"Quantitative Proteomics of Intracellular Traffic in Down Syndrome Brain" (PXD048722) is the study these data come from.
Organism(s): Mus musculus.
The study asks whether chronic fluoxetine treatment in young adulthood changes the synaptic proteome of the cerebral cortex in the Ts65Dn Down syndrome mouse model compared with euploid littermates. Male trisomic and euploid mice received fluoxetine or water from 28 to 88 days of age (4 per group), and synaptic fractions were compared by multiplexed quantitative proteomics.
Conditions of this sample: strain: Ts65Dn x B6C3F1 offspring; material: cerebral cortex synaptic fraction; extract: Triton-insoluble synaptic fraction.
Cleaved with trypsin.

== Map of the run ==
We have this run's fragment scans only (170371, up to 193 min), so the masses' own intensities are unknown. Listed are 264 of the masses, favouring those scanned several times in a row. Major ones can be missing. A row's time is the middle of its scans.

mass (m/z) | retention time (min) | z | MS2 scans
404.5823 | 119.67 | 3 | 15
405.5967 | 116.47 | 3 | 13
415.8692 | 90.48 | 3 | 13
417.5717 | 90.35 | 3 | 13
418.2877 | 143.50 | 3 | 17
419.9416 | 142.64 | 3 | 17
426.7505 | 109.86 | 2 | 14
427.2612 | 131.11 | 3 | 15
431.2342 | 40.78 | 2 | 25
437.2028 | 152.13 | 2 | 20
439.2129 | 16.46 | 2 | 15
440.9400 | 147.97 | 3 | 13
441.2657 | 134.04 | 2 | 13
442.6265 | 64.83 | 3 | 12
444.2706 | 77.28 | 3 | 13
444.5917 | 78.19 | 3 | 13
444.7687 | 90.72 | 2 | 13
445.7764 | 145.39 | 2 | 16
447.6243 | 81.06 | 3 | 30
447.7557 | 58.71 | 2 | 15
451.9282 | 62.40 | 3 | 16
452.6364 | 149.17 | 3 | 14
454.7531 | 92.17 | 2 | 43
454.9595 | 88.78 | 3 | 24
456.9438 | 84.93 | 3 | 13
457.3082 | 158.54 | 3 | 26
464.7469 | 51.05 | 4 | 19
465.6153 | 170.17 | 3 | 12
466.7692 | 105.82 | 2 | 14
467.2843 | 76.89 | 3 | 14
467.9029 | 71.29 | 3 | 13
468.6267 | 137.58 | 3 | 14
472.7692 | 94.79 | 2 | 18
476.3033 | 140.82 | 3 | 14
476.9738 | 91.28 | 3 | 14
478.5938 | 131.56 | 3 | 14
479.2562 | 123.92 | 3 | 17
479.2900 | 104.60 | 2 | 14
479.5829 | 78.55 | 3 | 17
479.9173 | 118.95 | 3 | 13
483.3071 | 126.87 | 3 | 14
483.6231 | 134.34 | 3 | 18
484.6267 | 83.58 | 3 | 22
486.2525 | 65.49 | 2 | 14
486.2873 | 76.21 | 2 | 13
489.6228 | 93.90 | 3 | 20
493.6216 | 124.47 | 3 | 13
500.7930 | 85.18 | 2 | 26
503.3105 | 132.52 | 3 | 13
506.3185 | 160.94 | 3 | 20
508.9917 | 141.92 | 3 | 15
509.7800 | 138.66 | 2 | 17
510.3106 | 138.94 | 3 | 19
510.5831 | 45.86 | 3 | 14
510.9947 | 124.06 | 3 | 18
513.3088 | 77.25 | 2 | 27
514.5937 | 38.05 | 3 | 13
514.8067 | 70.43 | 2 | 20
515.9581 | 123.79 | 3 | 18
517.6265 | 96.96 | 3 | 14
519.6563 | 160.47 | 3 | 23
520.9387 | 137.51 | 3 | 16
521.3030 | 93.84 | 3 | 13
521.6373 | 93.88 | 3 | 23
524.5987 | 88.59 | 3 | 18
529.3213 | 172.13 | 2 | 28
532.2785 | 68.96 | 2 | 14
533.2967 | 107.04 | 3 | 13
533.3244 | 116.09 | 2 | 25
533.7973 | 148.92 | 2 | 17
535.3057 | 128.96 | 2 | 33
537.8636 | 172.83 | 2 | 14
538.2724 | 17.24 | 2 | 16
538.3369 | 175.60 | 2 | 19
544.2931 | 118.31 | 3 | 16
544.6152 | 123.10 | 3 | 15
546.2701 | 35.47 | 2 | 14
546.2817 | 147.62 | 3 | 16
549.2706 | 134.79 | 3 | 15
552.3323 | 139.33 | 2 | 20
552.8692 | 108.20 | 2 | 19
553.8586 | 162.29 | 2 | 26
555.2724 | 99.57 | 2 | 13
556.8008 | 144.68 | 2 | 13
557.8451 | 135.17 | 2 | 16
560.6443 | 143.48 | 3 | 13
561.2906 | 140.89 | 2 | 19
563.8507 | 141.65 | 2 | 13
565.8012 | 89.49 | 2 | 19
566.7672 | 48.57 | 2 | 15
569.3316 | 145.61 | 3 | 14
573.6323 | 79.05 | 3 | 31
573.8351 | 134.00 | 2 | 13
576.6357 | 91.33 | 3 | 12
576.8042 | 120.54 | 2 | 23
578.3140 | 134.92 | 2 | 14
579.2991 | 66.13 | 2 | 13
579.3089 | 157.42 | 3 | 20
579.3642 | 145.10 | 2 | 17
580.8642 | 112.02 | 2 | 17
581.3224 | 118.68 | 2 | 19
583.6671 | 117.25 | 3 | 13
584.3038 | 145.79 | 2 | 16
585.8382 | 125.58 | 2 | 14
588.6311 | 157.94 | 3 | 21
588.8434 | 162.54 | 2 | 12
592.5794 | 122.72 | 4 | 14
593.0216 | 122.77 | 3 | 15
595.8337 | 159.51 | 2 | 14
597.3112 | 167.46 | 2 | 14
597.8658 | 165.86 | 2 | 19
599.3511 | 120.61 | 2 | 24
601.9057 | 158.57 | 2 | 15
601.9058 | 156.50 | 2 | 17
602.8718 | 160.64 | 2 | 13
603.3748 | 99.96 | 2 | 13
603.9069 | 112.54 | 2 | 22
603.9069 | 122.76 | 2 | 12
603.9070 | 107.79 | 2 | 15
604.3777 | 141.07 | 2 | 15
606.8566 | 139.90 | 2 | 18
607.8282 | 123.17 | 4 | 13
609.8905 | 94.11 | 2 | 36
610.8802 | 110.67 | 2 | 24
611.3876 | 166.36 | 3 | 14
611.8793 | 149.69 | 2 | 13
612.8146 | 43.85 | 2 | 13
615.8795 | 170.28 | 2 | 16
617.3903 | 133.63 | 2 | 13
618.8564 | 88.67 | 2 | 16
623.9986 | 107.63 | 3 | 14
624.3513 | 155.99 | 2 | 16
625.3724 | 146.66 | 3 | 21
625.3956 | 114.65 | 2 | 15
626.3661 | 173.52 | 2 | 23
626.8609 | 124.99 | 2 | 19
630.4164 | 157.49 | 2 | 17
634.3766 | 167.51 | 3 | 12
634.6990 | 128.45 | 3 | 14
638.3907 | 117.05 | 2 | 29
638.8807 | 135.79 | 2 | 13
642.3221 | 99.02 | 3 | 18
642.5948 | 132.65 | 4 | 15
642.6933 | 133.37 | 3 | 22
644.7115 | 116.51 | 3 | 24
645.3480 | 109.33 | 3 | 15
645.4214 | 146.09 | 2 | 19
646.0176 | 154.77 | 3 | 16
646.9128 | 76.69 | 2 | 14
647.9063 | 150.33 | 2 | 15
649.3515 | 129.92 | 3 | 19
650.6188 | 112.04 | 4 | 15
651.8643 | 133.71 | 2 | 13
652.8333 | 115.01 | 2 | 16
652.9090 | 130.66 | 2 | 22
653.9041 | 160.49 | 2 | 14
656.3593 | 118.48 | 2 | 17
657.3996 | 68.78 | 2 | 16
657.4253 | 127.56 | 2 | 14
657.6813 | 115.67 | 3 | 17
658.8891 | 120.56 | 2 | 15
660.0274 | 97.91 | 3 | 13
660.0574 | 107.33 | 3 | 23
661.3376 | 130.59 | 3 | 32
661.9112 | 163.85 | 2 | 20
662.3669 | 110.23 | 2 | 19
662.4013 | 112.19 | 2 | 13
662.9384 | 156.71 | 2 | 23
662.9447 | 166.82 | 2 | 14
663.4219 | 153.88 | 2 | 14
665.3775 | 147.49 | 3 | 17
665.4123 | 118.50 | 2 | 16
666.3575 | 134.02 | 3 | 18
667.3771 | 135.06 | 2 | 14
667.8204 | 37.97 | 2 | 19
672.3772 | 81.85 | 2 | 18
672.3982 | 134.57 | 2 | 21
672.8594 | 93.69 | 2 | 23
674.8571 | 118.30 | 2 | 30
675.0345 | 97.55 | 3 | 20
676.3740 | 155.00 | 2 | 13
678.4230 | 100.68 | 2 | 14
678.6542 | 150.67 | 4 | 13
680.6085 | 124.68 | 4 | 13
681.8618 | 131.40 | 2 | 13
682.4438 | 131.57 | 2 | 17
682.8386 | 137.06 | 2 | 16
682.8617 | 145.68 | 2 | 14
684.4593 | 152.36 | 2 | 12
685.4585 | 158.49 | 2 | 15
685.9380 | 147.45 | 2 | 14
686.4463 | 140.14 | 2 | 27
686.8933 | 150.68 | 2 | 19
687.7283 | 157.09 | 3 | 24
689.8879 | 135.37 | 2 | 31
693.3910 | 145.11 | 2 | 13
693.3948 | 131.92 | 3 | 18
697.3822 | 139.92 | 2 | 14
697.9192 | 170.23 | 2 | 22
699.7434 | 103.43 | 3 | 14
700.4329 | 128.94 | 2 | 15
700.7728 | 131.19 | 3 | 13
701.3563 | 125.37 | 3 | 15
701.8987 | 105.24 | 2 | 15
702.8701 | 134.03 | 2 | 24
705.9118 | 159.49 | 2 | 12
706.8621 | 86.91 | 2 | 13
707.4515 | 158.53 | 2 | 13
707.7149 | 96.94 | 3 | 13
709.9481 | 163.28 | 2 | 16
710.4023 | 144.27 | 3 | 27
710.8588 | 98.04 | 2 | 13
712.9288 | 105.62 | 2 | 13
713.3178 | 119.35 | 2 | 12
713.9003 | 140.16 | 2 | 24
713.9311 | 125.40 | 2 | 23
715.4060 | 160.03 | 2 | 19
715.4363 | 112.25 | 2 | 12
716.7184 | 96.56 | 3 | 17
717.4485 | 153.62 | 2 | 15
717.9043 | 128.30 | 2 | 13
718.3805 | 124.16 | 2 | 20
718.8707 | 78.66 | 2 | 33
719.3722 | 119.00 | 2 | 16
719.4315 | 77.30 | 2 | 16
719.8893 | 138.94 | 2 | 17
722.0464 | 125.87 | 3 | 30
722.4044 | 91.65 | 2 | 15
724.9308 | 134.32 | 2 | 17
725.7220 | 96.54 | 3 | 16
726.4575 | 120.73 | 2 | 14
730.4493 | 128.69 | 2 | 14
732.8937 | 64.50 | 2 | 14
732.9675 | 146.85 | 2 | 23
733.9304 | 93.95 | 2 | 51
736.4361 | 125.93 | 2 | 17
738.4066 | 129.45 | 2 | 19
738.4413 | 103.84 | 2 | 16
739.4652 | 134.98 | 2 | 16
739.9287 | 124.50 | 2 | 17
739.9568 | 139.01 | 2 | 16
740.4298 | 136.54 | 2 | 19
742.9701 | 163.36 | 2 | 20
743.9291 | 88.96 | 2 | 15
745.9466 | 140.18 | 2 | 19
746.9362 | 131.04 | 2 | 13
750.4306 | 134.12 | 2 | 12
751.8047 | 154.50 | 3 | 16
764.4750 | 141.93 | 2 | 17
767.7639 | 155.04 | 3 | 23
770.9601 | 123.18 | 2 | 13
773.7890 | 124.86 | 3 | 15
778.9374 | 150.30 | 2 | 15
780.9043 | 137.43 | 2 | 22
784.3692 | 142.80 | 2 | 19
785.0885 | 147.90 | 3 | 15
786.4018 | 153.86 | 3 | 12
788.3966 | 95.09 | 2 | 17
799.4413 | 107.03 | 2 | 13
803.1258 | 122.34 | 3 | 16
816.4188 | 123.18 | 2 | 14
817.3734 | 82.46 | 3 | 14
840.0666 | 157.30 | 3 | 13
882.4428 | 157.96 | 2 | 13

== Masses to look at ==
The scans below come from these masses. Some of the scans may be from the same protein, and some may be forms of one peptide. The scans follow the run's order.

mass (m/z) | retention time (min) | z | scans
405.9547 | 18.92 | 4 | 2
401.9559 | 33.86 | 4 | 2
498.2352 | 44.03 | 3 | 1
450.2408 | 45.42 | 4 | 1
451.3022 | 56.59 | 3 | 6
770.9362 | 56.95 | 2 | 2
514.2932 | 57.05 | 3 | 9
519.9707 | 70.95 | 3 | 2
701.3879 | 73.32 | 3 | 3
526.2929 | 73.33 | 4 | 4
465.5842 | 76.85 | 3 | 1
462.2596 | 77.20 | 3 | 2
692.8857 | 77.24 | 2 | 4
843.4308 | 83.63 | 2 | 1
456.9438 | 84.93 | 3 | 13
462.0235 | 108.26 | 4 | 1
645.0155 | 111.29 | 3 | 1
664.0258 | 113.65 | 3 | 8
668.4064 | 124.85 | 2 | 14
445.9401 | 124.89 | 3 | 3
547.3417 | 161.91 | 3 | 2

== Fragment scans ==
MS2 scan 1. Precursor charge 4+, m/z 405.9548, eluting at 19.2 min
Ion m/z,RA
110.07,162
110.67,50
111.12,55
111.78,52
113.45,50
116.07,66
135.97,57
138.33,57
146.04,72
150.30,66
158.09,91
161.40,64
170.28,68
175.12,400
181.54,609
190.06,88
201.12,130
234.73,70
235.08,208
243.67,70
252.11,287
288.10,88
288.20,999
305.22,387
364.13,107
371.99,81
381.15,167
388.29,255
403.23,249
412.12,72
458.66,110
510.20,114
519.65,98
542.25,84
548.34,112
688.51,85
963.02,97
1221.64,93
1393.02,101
Fragment assignments:
m/z 175.12: y1 +R
m/z 288.20: y2 +L
m/z 403.23: y3 +D
m/z 252.11: b2 +NH
m/z 381.15: b3 +E
m/z 510.20: b4 +E
m/z 158.09: y1-NH3
m/z 235.08: b2-NH3
m/z 364.13: b3-NH3
m/z 548.34: internal K(tmtpro)D
m/z 110.07: immonium H
m/z 305.22: cleaved tag
Likeliest peptide: NHEEEM(ox)K(tmtpro)DLR, 99%

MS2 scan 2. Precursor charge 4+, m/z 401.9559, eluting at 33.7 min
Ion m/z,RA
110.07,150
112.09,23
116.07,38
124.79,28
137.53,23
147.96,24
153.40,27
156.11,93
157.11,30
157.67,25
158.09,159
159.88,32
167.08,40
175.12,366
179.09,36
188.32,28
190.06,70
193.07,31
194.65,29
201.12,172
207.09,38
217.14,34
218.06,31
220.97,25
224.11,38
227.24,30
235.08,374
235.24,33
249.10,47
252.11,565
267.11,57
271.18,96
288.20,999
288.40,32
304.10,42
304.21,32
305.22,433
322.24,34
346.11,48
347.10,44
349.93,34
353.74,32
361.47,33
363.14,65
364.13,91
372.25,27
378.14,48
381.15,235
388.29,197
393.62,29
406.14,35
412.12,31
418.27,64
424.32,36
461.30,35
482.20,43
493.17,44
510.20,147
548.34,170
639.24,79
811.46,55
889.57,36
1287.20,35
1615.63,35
Relative to scan 1, this peptide measures about 16.00 Da lighter. Shared peaks include scan 1's b2, b3, b4, y1 and y2.
Fragment assignments:
m/z 175.12: y1 +R
m/z 288.20: y2 +L
m/z 418.27: y4++ +K(tmtpro)D
m/z 252.11: b2 +NH
m/z 381.15: b3 +E
m/z 510.20: b4 +E
m/z 639.24: b5 +E
m/z 157.11: y1-H2O
m/z 158.09: y1-NH3
m/z 271.18: y2-NH3
m/z 235.08: b2-NH3
m/z 363.14: b3-H2O
m/z 364.13: b3-NH3
m/z 493.17: b4-NH3
m/z 224.11: a2
m/z 482.20: a4
m/z 249.10: internal HE-H2O
m/z 267.11: internal HE
m/z 548.34: internal K(tmtpro)D
m/z 110.07: immonium H
m/z 112.09: immonium R-NH3
m/z 305.22: cleaved tag
Likeliest peptide: NHEEEMK(tmtpro)DLR, 99%

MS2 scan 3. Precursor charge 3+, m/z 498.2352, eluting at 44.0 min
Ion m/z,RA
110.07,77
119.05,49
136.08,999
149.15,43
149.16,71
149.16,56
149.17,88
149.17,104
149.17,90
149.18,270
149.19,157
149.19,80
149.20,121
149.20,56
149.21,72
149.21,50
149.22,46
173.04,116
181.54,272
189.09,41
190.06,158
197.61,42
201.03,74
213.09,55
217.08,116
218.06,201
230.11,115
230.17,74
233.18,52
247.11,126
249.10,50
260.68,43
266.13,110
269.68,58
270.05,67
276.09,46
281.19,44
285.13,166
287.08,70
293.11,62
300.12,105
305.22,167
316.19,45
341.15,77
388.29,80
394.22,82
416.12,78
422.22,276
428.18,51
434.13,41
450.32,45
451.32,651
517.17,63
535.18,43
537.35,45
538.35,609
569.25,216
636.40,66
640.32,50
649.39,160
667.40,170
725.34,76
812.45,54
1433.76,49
Fragment assignments:
m/z 451.32: y1 +K(tmtpro)
m/z 538.35: y2 +S
m/z 269.68: y2++
m/z 667.40: y3 +E
m/z 218.06: b2 +NC
m/z 434.13: b4 +SE
m/z 535.18: b5 +T
m/z 260.68: y2-H2O++
m/z 649.39: y3-H2O
m/z 812.45: y4-H2O
m/z 201.03: b2-NH3
m/z 287.08: b3-H2O
m/z 416.12: b4-H2O
m/z 517.17: b5-H2O
m/z 190.06: a2
m/z 189.09: internal SE-CO
m/z 217.08: internal SE
m/z 230.11: internal TQ
m/z 293.11: internal YE
m/z 136.08: immonium Y
m/z 305.22: cleaved tag
Likeliest peptide: NCSETQYESK(tmtpro), 99%

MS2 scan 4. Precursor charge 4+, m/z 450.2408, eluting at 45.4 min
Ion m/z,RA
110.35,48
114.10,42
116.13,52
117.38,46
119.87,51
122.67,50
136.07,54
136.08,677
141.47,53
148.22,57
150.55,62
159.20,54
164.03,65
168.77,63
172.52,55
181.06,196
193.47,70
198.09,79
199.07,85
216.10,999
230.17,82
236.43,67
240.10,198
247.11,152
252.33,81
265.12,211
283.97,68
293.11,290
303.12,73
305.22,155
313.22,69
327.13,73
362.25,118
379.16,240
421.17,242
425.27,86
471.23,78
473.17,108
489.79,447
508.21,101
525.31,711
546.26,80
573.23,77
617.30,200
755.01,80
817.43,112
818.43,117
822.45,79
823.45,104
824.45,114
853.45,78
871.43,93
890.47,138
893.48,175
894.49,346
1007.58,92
Fragment assignments:
m/z 425.27: y4++
m/z 489.79: y5++ +E
m/z 525.31: y6++ +A
m/z 216.10: b2 +SQ
m/z 379.16: b3 +Y
m/z 508.21: b4 +E
m/z 198.09: b2-H2O
m/z 199.07: b2-NH3
m/z 265.12: internal YE-CO
m/z 293.11: internal YE
m/z 421.17: internal QYE
m/z 136.08: immonium Y
m/z 305.22: cleaved tag
Likeliest peptide: SQYEQLAEQNRK(tmtpro), 99%

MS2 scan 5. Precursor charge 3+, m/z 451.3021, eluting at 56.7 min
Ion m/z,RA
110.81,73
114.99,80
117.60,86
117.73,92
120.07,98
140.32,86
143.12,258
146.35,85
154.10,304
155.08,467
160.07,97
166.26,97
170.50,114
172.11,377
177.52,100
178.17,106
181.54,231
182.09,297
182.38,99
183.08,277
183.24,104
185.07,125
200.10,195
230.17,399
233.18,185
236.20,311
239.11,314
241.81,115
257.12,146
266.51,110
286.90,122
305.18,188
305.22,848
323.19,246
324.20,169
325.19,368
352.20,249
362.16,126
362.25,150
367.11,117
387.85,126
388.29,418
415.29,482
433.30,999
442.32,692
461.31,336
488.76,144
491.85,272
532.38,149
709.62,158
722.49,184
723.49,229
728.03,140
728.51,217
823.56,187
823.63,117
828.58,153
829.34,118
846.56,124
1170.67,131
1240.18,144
Fragment assignments: -
Likeliest peptide: unassigned

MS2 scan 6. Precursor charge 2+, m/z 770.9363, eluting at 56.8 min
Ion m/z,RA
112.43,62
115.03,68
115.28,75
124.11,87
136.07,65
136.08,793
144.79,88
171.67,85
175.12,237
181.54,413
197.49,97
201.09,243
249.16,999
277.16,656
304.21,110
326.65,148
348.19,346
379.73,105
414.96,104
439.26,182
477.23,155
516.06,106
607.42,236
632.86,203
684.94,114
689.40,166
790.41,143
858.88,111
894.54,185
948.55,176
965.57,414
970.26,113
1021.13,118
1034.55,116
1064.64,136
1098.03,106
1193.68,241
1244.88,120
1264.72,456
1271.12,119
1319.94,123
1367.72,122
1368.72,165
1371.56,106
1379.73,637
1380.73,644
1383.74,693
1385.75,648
Fragment assignments:
m/z 175.12: y1 +R
m/z 607.42: y2 +K(tmtpro)
m/z 894.54: y5 +TGE
m/z 965.57: y6 +A
m/z 1064.64: y7 +V
m/z 1193.68: y8 +E
m/z 1264.72: y9 +A
m/z 632.86: y9++
m/z 689.40: y10++ +L
m/z 277.16: b2 +YL
m/z 348.19: b3 +A
m/z 477.23: b4 +E
m/z 439.26: y5-NH3++
m/z 948.55: y6-NH3
m/z 249.16: a2
m/z 201.09: internal AE
m/z 136.08: immonium Y
Likeliest peptide: YLAEVATGEK(tmtpro)R, 99%

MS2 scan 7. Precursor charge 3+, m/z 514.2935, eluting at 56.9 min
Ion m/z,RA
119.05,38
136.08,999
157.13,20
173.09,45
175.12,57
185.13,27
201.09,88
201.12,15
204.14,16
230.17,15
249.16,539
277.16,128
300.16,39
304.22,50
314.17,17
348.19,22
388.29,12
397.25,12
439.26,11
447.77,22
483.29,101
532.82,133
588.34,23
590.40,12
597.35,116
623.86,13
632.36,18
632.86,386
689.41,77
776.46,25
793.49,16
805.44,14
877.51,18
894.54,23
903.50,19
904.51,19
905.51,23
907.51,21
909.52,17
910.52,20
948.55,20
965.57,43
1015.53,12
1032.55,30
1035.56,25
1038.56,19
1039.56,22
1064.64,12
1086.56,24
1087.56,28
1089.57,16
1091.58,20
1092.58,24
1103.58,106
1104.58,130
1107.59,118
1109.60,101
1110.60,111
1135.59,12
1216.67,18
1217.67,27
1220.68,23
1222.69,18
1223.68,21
Same neutral mass as scan 6, at another charge and at about the same time. The peaks in common include that scan's b2, b3, y1, y5, y6, y7, y9++ and y10++.
Fragment assignments:
m/z 175.12: y1 +R
m/z 304.22: y2++ +K(tmtpro)
m/z 793.49: y4 +GE
m/z 397.25: y4++
m/z 894.54: y5 +T
m/z 447.77: y5++
m/z 965.57: y6 +A
m/z 483.29: y6++
m/z 1064.64: y7 +V
m/z 532.82: y7++
m/z 597.35: y8++ +E
m/z 632.86: y9++ +A
m/z 689.41: y10++ +L
m/z 277.16: b2 +YL
m/z 348.19: b3 +A
m/z 590.40: y2-NH3
m/z 776.46: y4-NH3
m/z 877.51: y5-NH3
m/z 439.26: y5-NH3++
m/z 948.55: y6-NH3
m/z 588.34: y8-H2O++
m/z 623.86: y9-H2O++
m/z 249.16: a2
m/z 157.13: internal LA-CO
m/z 173.09: internal AT
m/z 185.13: internal LA
m/z 201.09: internal AE
m/z 300.16: internal AEV
m/z 314.17: internal LAE
m/z 136.08: immonium Y
Likeliest peptide: YLAEVATGEK(tmtpro)R, 99%

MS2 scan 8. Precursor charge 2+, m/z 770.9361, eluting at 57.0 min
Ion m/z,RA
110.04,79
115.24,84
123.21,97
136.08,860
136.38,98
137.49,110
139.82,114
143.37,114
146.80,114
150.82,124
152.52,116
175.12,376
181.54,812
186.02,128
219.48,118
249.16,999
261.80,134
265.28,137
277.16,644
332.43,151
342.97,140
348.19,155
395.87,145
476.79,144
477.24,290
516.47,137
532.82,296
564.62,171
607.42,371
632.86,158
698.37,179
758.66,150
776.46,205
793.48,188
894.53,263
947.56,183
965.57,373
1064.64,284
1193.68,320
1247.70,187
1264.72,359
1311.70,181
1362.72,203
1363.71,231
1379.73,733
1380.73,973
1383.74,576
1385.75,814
The same precursor as scan 6 and at about the same time. Shared peaks include scan 6's y1, y2, y5, y6, y7, y8, y9 and y9++.
Fragment assignments:
m/z 175.12: y1 +R
m/z 607.42: y2 +K(tmtpro)
m/z 793.48: y4 +GE
m/z 894.53: y5 +T
m/z 965.57: y6 +A
m/z 1064.64: y7 +V
m/z 532.82: y7++
m/z 1193.68: y8 +E
m/z 1264.72: y9 +A
m/z 632.86: y9++
m/z 277.16: b2 +YL
m/z 348.19: b3 +A
m/z 477.24: b4 +E
m/z 776.46: y4-NH3
m/z 947.56: y6-H2O
m/z 1247.70: y9-NH3
m/z 249.16: a2
m/z 136.08: immonium Y
Likeliest peptide: YLAEVATGEK(tmtpro)R, 99%

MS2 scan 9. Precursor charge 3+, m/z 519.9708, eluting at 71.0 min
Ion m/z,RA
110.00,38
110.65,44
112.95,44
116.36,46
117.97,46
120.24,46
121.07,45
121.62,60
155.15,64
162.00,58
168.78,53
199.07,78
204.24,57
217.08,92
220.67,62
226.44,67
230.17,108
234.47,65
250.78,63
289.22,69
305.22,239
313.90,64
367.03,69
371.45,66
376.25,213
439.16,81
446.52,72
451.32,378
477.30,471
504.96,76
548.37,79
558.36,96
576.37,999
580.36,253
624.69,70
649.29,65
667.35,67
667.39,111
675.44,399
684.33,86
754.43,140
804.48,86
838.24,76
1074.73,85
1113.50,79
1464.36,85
Fragment assignments:
m/z 451.32: y1 +K(tmtpro)
m/z 580.36: y2 +E
m/z 667.39: y3 +S
m/z 754.43: y4 +S
m/z 376.25: b1 +(tmtpro)-A
m/z 477.30: b2 +T
m/z 576.37: b3 +V
m/z 675.44: b4 +V
m/z 804.48: b5 +E
m/z 558.36: b3-H2O
m/z 548.37: a3
m/z 199.07: internal ES-H2O
m/z 217.08: internal ES
m/z 305.22: cleaved tag
Likeliest peptide: (tmtpro)-ATVVESSEK(tmtpro), 99%

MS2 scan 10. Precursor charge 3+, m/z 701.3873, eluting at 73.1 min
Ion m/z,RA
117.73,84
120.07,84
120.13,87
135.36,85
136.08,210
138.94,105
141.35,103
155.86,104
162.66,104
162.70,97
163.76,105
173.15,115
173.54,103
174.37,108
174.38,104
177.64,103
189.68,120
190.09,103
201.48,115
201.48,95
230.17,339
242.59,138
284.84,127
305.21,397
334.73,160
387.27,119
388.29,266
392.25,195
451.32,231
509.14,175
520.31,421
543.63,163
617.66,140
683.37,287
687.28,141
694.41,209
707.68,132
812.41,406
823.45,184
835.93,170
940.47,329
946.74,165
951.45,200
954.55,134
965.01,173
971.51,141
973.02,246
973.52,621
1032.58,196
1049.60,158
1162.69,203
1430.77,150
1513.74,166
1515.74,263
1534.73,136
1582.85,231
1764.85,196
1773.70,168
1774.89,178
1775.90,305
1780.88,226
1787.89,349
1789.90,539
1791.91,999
Relative to scan 4, the neutral mass is about 304.21 Da heavier. Moved by the same mass: scan 4's b2 to 520.31, b3 to 683.37, b4 to 812.41.
Fragment assignments:
m/z 451.32: y1 +K(tmtpro)
m/z 1049.60: y6
m/z 1162.69: y7 +L
m/z 1582.85: y10 +YEQ
m/z 392.25: b1 +(tmtpro)-S
m/z 520.31: b2 +Q
m/z 683.37: b3 +Y
m/z 812.41: b4 +E
m/z 940.47: b5 +Q
m/z 1032.58: y6-NH3
m/z 136.08: immonium Y
m/z 305.21: cleaved tag
Likeliest peptide: (tmtpro)-SQYEQLAEQNRK(tmtpro), 99%

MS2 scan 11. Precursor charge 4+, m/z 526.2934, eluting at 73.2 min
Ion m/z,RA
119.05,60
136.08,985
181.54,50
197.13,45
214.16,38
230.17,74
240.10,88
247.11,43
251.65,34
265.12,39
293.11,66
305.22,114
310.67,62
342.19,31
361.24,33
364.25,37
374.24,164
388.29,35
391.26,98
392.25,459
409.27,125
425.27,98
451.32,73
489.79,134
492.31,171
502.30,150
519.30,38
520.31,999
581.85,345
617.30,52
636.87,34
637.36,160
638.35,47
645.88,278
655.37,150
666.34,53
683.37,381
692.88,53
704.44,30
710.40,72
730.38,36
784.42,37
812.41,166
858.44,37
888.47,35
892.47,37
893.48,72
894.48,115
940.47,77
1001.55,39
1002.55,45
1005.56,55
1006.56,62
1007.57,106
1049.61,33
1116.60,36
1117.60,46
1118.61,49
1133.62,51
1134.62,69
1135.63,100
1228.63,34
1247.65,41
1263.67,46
Same neutral mass as scan 10, in a different charge state and at about the same time. Shared peaks include scan 10's b1, b2, b3, b4, b5, y1 and y6.
Fragment assignments:
m/z 451.32: y1 +K(tmtpro)
m/z 361.24: y3++ +NR
m/z 425.27: y4++ +Q
m/z 489.79: y5++ +E
m/z 1049.61: y6 +A
m/z 581.85: y7++ +L
m/z 645.88: y8++ +Q
m/z 710.40: y9++ +E
m/z 392.25: b1 +(tmtpro)-S
m/z 520.31: b2 +Q
m/z 683.37: b3 +Y
m/z 812.41: b4 +E
m/z 940.47: b5 +Q
m/z 704.44: y3-NH3
m/z 636.87: y8-H2O++
m/z 637.36: y8-NH3++
m/z 502.30: b2-H2O
m/z 666.34: b3-NH3
m/z 364.25: a1
m/z 492.31: a2
m/z 655.37: a3
m/z 784.42: a4
m/z 265.12: internal YE-CO
m/z 293.11: internal YE
m/z 136.08: immonium Y
m/z 305.22: cleaved tag
Likeliest peptide: (tmtpro)-SQYEQLAEQNRK(tmtpro), 99%

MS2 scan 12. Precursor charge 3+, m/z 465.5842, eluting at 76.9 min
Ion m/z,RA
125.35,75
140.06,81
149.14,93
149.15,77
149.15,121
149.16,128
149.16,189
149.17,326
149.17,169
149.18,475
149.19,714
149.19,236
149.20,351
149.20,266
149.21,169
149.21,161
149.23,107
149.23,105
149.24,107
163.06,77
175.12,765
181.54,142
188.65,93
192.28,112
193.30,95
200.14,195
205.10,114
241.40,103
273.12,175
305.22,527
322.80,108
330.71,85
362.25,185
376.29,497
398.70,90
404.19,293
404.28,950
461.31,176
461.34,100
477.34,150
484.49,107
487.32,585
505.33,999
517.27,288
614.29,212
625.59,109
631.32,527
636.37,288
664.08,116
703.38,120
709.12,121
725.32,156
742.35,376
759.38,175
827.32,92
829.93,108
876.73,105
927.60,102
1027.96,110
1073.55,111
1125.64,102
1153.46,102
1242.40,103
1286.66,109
Fragment assignments:
m/z 175.12: y1 +R
m/z 404.19: y3 +ND
m/z 517.27: y4 +L
m/z 631.32: y5 +N
m/z 759.38: y6 +Q
m/z 404.28: b1 +(tmtpro)-V
m/z 505.33: b2 +T
m/z 636.37: b3 +M
m/z 273.12: y2-NH3
m/z 614.29: y5-NH3
m/z 742.35: y6-NH3
m/z 487.32: b2-H2O
m/z 376.29: a1
m/z 477.34: a2
m/z 305.22: cleaved tag
Likeliest peptide: (tmtpro)-VTMQNLNDR, 99%

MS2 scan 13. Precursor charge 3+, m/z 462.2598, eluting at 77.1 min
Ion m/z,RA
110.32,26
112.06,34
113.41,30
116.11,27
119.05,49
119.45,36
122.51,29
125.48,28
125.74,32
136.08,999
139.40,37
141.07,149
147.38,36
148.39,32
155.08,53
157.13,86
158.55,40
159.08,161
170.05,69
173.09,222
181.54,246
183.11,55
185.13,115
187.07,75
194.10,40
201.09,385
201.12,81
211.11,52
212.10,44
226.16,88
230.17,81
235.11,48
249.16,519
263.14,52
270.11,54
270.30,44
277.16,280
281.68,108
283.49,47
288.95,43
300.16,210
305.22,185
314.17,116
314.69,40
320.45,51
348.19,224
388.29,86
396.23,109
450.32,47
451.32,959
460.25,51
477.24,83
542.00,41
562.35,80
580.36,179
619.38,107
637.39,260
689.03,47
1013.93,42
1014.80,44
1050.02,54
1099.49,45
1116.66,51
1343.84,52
Against scan 8, this peptide measures about 156.10 Da lighter. The peaks in common include that scan's b2, b3 and b4. Moved by the same mass: that scan's y2 to 451.32 (y1 here), y4 to 637.39 (y3 here).
Fragment assignments:
m/z 451.32: y1 +K(tmtpro)
m/z 226.16: y1++
m/z 580.36: y2 +E
m/z 637.39: y3 +G
m/z 277.16: b2 +YL
m/z 348.19: b3 +A
m/z 477.24: b4 +E
m/z 562.35: y2-H2O
m/z 281.68: y2-H2O++
m/z 619.38: y3-H2O
m/z 396.23: y5-H2O++
m/z 249.16: a2
m/z 141.07: internal TG-H2O
m/z 155.08: internal AT-H2O
m/z 157.13: internal LA-CO
m/z 159.08: internal TG
m/z 173.09: internal AT
m/z 185.13: internal LA
m/z 187.07: internal GE
m/z 201.09: internal AE
m/z 300.16: internal AEV
m/z 314.17: internal LAE
m/z 136.08: immonium Y
m/z 305.22: cleaved tag
Likeliest peptide: YLAEVATGEK(tmtpro), 99%

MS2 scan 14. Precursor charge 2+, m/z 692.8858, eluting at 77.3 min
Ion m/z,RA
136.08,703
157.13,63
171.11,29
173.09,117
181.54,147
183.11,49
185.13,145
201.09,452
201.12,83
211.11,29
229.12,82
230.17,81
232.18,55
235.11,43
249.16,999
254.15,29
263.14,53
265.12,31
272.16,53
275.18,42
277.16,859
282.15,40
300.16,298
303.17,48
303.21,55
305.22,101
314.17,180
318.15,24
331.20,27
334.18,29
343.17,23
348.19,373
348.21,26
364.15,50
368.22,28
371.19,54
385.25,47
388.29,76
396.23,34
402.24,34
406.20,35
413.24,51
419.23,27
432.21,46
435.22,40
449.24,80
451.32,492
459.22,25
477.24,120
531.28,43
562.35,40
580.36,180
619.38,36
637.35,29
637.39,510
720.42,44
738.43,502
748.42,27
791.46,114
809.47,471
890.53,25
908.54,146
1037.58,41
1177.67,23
The same neutral mass as scan 13, at another charge and at about the same time. The peaks in common include that scan's b2, b3, b4, y1, y2 and y3.
Fragment assignments:
m/z 451.32: y1 +K(tmtpro)
m/z 580.36: y2 +E
m/z 637.39: y3 +G
m/z 738.43: y4 +T
m/z 809.47: y5 +A
m/z 908.54: y6 +V
m/z 1037.58: y7 +E
m/z 277.16: b2 +YL
m/z 348.19: b3 +A
m/z 477.24: b4 +E
m/z 562.35: y2-H2O
m/z 619.38: y3-H2O
m/z 720.42: y4-H2O
m/z 791.46: y5-H2O
m/z 396.23: y5-H2O++
m/z 890.53: y6-H2O
m/z 459.22: b4-H2O
m/z 249.16: a2
m/z 449.24: a4
m/z 157.13: internal LA-CO
m/z 171.11: internal VA
m/z 173.09: internal AT
m/z 185.13: internal LA
m/z 201.09: internal AE
m/z 201.12: internal EV-CO
m/z 211.11: internal EV-H2O
m/z 229.12: internal EV
m/z 254.15: internal VAT-H2O
m/z 272.16: internal VAT
m/z 282.15: internal AEV-H2O
m/z 300.16: internal AEV
m/z 314.17: internal LAE
m/z 371.19: internal AEVA
m/z 413.24: internal LAEV
m/z 136.08: immonium Y
m/z 305.22: cleaved tag
Likeliest peptide: YLAEVATGEK(tmtpro), 99%

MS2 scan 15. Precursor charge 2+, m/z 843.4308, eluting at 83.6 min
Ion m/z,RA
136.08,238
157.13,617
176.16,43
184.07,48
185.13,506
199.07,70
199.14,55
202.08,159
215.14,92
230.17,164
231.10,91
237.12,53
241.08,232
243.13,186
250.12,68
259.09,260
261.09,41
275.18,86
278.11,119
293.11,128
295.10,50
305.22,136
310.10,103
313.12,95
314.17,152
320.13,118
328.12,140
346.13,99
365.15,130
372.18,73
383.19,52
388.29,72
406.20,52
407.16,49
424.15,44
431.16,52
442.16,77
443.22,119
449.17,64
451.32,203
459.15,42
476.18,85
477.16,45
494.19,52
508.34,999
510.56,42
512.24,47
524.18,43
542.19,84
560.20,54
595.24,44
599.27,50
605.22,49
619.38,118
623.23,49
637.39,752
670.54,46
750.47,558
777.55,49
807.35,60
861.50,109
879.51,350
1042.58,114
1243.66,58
Fragment assignments:
m/z 451.32: y1 +K(tmtpro)
m/z 508.34: y2 +G
m/z 637.39: y3 +E
m/z 750.47: y4 +L
m/z 879.51: y5 +E
m/z 1042.58: y6 +Y
m/z 1243.66: y8 +SN
m/z 185.13: b2 +AL
m/z 314.17: b3 +E
m/z 443.22: b4 +E
m/z 807.35: b7 +SNY
m/z 619.38: y3-H2O
m/z 861.50: y5-H2O
m/z 512.24: b5-H2O
m/z 157.13: a2
m/z 184.07: internal SN-H2O
m/z 202.08: internal SN
m/z 215.14: internal LE-CO
m/z 231.10: internal EE-CO
m/z 241.08: internal EE-H2O
m/z 243.13: internal LE
m/z 250.12: internal NY-CO
m/z 259.09: internal EE
m/z 278.11: internal NY
m/z 293.11: internal YE
m/z 328.12: internal EES-H2O
m/z 346.13: internal EES
m/z 365.15: internal SNY
m/z 372.18: internal LEE
m/z 406.20: internal YEL
m/z 407.16: internal NYE
m/z 494.19: internal ESNY
m/z 136.08: immonium Y
m/z 305.22: cleaved tag
Likeliest peptide: ALEESNYELEGK(tmtpro), 99%

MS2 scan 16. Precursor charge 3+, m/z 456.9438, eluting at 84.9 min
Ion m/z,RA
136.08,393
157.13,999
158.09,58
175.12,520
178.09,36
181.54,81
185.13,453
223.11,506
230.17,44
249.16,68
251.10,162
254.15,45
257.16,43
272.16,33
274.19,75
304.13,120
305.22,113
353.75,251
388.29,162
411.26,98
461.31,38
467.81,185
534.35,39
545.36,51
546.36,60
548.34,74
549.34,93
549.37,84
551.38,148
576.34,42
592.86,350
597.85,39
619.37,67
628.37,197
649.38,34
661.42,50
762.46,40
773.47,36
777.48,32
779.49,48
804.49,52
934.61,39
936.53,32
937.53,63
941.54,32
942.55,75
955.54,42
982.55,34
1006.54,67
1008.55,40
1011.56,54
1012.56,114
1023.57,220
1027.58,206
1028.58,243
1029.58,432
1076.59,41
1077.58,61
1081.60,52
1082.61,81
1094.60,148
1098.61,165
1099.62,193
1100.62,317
Fragment assignments:
m/z 175.12: y1 +R
m/z 274.19: y2 +V
m/z 353.75: y3++ +K(tmtpro)
m/z 411.26: y4++ +D
m/z 934.61: y5 +L
m/z 467.81: y5++
m/z 549.34: y6++ +Y
m/z 592.86: y7++ +S
m/z 628.37: y8++ +A
m/z 185.13: b2 +LA
m/z 272.16: b3 +S
m/z 158.09: y1-NH3
m/z 257.16: y2-NH3
m/z 804.49: y4-NH3
m/z 619.37: y8-H2O++
m/z 254.15: b3-H2O
m/z 157.13: a2
m/z 223.11: internal SY-CO
m/z 251.10: internal SY
m/z 548.34: internal DK(tmtpro)
m/z 661.42: internal LDK(tmtpro)
m/z 136.08: immonium Y
m/z 305.22: cleaved tag
Likeliest peptide: LASYLDK(tmtpro)VR, 99%

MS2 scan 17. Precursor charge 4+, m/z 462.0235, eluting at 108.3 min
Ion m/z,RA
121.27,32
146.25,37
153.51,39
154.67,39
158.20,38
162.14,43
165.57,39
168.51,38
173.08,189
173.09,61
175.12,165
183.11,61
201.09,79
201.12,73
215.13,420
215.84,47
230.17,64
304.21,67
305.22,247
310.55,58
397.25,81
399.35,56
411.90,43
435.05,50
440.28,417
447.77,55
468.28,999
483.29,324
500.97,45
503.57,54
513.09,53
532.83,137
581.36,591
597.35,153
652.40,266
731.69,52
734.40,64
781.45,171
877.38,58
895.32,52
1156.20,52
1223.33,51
Relative to scan 7, this peptide measures about 304.21 Da heavier. The peaks in common include scan 7's y1, y2++, y4++, y5++, y6++, y7++ and y8++. Shifted by that mass: that scan's b2 to 581.36, b3 to 652.40.
Fragment assignments:
m/z 175.12: y1 +R
m/z 304.21: y2++ +K(tmtpro)
m/z 397.25: y4++ +GE
m/z 447.77: y5++ +T
m/z 483.29: y6++ +A
m/z 532.83: y7++ +V
m/z 597.35: y8++ +E
m/z 468.28: b1 +(tmtpro)-Y
m/z 581.36: b2 +L
m/z 652.40: b3 +A
m/z 781.45: b4 +E
m/z 440.28: a1
m/z 173.09: internal AT
m/z 201.09: internal AE
m/z 305.22: cleaved tag
Likeliest peptide: (tmtpro)-YLAEVATGEK(tmtpro)R, 99%

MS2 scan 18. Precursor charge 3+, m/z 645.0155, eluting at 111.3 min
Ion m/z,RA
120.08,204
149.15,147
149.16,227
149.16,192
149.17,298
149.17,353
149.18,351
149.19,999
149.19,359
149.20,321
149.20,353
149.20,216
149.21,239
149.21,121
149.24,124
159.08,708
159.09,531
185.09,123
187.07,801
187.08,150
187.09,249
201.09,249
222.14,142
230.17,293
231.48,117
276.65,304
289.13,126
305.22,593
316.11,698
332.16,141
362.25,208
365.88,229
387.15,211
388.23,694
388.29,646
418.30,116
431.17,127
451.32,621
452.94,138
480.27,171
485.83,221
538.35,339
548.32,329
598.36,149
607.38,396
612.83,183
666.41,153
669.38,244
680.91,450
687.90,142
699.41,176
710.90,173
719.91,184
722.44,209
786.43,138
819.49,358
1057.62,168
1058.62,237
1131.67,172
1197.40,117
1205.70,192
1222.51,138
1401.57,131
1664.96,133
Fragment assignments:
m/z 451.32: y1 +K(tmtpro)
m/z 538.35: y2 +S
m/z 485.83: y3++ +K(tmtpro)
m/z 607.38: y5++ +NE
m/z 680.91: y6++ +F
m/z 187.07: b2 +DA
m/z 316.11: b3 +E
m/z 387.15: b4 +A
m/z 159.08: a2
m/z 120.08: immonium F
m/z 159.09: immonium W
m/z 305.22: cleaved tag
Likeliest peptide: DAEAWFNEK(tmtpro)SK(tmtpro), 99%

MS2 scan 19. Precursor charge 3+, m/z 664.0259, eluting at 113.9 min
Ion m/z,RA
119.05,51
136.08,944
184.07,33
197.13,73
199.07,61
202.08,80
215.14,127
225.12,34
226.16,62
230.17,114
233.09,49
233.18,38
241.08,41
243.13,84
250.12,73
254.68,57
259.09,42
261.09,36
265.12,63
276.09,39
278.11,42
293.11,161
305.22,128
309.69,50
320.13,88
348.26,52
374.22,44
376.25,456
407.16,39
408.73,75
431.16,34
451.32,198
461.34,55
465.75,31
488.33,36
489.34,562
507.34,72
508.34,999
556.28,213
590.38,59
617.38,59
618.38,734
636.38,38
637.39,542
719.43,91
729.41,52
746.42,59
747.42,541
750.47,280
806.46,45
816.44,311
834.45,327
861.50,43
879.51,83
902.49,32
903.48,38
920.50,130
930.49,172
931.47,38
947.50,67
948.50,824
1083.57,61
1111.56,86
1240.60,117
Compared with scan 15, the neutral mass is about 304.21 Da heavier. Recurring here: scan 15's y1, y2, y3, y4 and y5. Moved by the same mass: scan 15's b2 to 489.34, b3 to 618.38, b4 to 747.42, b7 to 1111.56.
Fragment assignments:
m/z 451.32: y1 +K(tmtpro)
m/z 226.16: y1++
m/z 508.34: y2 +G
m/z 254.68: y2++
m/z 637.39: y3 +E
m/z 750.47: y4 +L
m/z 879.51: y5 +E
m/z 376.25: b1 +(tmtpro)-A
m/z 489.34: b2 +L
m/z 618.38: b3 +E
m/z 747.42: b4 +E
m/z 834.45: b5 +S
m/z 948.50: b6 +N
m/z 1111.56: b7 +Y
m/z 1240.60: b8 +E
m/z 861.50: y5-H2O
m/z 729.41: b4-H2O
m/z 816.44: b5-H2O
m/z 930.49: b6-H2O
m/z 931.47: b6-NH3
m/z 348.26: a1
m/z 461.34: a2
m/z 590.38: a3
m/z 719.43: a4
m/z 806.46: a5
m/z 920.50: a6
m/z 1083.57: a7
m/z 184.07: internal SN-H2O
m/z 202.08: internal SN
m/z 215.14: internal LE-CO
m/z 225.12: internal LE-H2O
m/z 241.08: internal EE-H2O
m/z 243.13: internal LE
m/z 250.12: internal NY-CO
m/z 259.09: internal EE
m/z 265.12: internal YE-CO
m/z 278.11: internal NY
m/z 293.11: internal YE
m/z 407.16: internal NYE
m/z 136.08: immonium Y
m/z 305.22: cleaved tag
Likeliest peptide: (tmtpro)-ALEESNYELEGK(tmtpro), 99%

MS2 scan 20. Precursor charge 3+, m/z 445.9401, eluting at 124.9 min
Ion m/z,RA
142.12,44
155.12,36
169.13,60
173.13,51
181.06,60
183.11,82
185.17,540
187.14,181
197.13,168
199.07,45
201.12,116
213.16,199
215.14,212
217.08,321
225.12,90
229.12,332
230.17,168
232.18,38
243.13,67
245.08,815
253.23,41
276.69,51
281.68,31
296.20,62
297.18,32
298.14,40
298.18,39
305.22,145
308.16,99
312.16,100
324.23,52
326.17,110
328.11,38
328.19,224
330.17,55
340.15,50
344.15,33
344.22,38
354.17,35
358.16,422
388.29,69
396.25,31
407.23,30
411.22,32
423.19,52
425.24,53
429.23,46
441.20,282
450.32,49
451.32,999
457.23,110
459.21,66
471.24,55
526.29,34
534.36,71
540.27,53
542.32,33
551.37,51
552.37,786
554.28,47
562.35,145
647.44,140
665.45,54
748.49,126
Fragment assignments:
m/z 451.32: y1 +K(tmtpro)
m/z 552.37: y2 +T
m/z 276.69: y2++
m/z 665.45: y3 +L
m/z 213.16: b2 +VL
m/z 328.19: b3 +D
m/z 457.23: b4 +E
m/z 534.36: y2-H2O
m/z 647.44: y3-H2O
m/z 324.23: y3-H2O++
m/z 748.49: y4-H2O
m/z 185.17: a2
m/z 429.23: a4
m/z 340.15: internal LDE-H2O
m/z 358.16: internal LDE
m/z 459.21: internal DELT
m/z 471.24: internal LDEL
m/z 305.22: cleaved tag
Likeliest peptide: VLDELTLTK(tmtpro), 99%

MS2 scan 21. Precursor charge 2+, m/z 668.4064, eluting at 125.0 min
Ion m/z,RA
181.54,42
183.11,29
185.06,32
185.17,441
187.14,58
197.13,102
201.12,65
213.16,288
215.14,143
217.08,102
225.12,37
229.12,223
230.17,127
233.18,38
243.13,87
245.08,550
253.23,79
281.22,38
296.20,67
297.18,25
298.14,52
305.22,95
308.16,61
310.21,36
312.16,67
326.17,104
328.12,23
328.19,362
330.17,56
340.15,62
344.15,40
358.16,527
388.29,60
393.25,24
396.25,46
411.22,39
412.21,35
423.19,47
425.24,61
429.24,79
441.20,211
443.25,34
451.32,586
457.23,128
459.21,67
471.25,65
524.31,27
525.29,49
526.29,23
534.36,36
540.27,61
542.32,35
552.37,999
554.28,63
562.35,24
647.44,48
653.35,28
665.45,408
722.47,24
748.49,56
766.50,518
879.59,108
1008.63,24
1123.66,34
The same neutral mass as scan 20, in a different charge state and at about the same time. Shared peaks include that scan's b2, b3, b4, y1, y2 and y3.
Fragment assignments:
m/z 451.32: y1 +K(tmtpro)
m/z 552.37: y2 +T
m/z 665.45: y3 +L
m/z 766.50: y4 +T
m/z 879.59: y5 +L
m/z 1008.63: y6 +E
m/z 1123.66: y7 +D
m/z 213.16: b2 +VL
m/z 328.19: b3 +D
m/z 457.23: b4 +E
m/z 534.36: y2-H2O
m/z 647.44: y3-H2O
m/z 748.49: y4-H2O
m/z 653.35: b6-H2O
m/z 185.17: a2
m/z 429.24: a4
m/z 187.14: internal LT-CO
m/z 197.13: internal LT-H2O
m/z 201.12: internal LD-CO
m/z 215.14: internal LT
m/z 217.08: internal DE-CO
m/z 225.12: internal EL-H2O
m/z 229.12: internal LD
m/z 243.13: internal EL
m/z 245.08: internal DE
m/z 340.15: internal LDE-H2O
m/z 358.16: internal LDE
m/z 459.21: internal DELT
m/z 471.25: internal LDEL
m/z 305.22: cleaved tag
Likeliest peptide: VLDELTLTK(tmtpro), 99%

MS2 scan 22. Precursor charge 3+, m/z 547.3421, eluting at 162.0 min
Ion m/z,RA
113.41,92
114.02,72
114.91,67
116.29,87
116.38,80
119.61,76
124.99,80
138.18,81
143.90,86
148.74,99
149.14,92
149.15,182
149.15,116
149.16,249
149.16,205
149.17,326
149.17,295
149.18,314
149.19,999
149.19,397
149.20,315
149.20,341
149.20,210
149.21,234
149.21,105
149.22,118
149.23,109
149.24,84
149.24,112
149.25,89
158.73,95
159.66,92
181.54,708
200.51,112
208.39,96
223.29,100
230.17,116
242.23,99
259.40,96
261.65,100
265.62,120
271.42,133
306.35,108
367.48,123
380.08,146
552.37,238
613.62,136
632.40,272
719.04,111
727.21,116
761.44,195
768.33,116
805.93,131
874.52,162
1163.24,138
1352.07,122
Against scan 20, the neutral mass is about 304.21 Da heavier. Shared peaks include that scan's y2. Moved by the same mass: that scan's b3 to 632.40, b4 to 761.44.
Fragment assignments:
m/z 552.37: y2 +TK(tmtpro)
m/z 632.40: b3 +(tmtpro)-VLD
m/z 761.44: b4 +E
m/z 874.52: b5 +L
Likeliest peptide: (tmtpro)-VLDELTLTK(tmtpro), 60%

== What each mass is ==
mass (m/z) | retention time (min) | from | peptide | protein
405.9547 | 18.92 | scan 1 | NHEEEM(ox)K(tmtpro)DLR | KRT10 of Homo sapiens (or a close relative), a contaminant
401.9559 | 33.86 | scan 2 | NHEEEMK(tmtpro)DLR | KRT10 of Homo sapiens (or a close relative), a contaminant
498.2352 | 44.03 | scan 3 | NCSETQYESK(tmtpro) | Ywhag
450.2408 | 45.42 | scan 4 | SQYEQLAEQNRK(tmtpro) | KRT10 of Homo sapiens (or a close relative), a contaminant
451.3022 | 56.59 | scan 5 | unassigned | -
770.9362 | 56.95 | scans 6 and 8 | YLAEVATGEK(tmtpro)R | Ywhag
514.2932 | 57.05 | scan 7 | YLAEVATGEK(tmtpro)R | Ywhag
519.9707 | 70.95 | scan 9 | (tmtpro)-ATVVESSEK(tmtpro) | Ywhag
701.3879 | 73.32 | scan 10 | (tmtpro)-SQYEQLAEQNRK(tmtpro) | KRT10 of Homo sapiens (or a close relative), a contaminant
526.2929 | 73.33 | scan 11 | (tmtpro)-SQYEQLAEQNRK(tmtpro) | KRT10 of Homo sapiens (or a close relative), a contaminant
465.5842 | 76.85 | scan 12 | (tmtpro)-VTMQNLNDR | KRT10 of Homo sapiens (or a close relative), a contaminant
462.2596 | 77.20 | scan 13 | YLAEVATGEK(tmtpro) | Ywhag
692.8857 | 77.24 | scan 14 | YLAEVATGEK(tmtpro) | Ywhag
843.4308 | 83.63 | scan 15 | ALEESNYELEGK(tmtpro) | KRT10 of Homo sapiens (or a close relative), a contaminant
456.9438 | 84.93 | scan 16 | LASYLDK(tmtpro)VR | KRT10 of Homo sapiens (or a close relative), a contaminant
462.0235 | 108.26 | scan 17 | (tmtpro)-YLAEVATGEK(tmtpro)R | Ywhag
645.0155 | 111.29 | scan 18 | DAEAWFNEK(tmtpro)SK(tmtpro) | KRT10 of Homo sapiens (or a close relative), a contaminant
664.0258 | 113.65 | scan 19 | (tmtpro)-ALEESNYELEGK(tmtpro) | KRT10 of Homo sapiens (or a close relative), a contaminant
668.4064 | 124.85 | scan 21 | VLDELTLTK(tmtpro) | KRT10 of Homo sapiens (or a close relative), a contaminant
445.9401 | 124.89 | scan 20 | VLDELTLTK(tmtpro) | KRT10 of Homo sapiens (or a close relative), a contaminant
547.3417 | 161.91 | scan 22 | (tmtpro)-VLDELTLTK(tmtpro) (uncertain) | KRT10 of Homo sapiens (or a close relative), a contaminant, if the peptide is right

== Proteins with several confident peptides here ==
- Scans 1, 2, 4, 10, 11, 12, 15, 16, 18, 19, 20 and 21: 7 peptides of Keratin, type I cytoskeletal 10 (KRT10, P13645, Homo sapiens), a common contaminant. These scans cover residues 148-177, 258-266, 286-295 and 323-345 of its 584 residues. 2 of the peptides could also come from a close relative. Scan 22 may belong here too.
- Scans 3, 6, 7, 8, 9, 13, 14 and 17: 4 peptides of 14-3-3 protein gamma (Ywhag, P61982). These scans cover residues 111-120 and 133-152 of its 247 residues.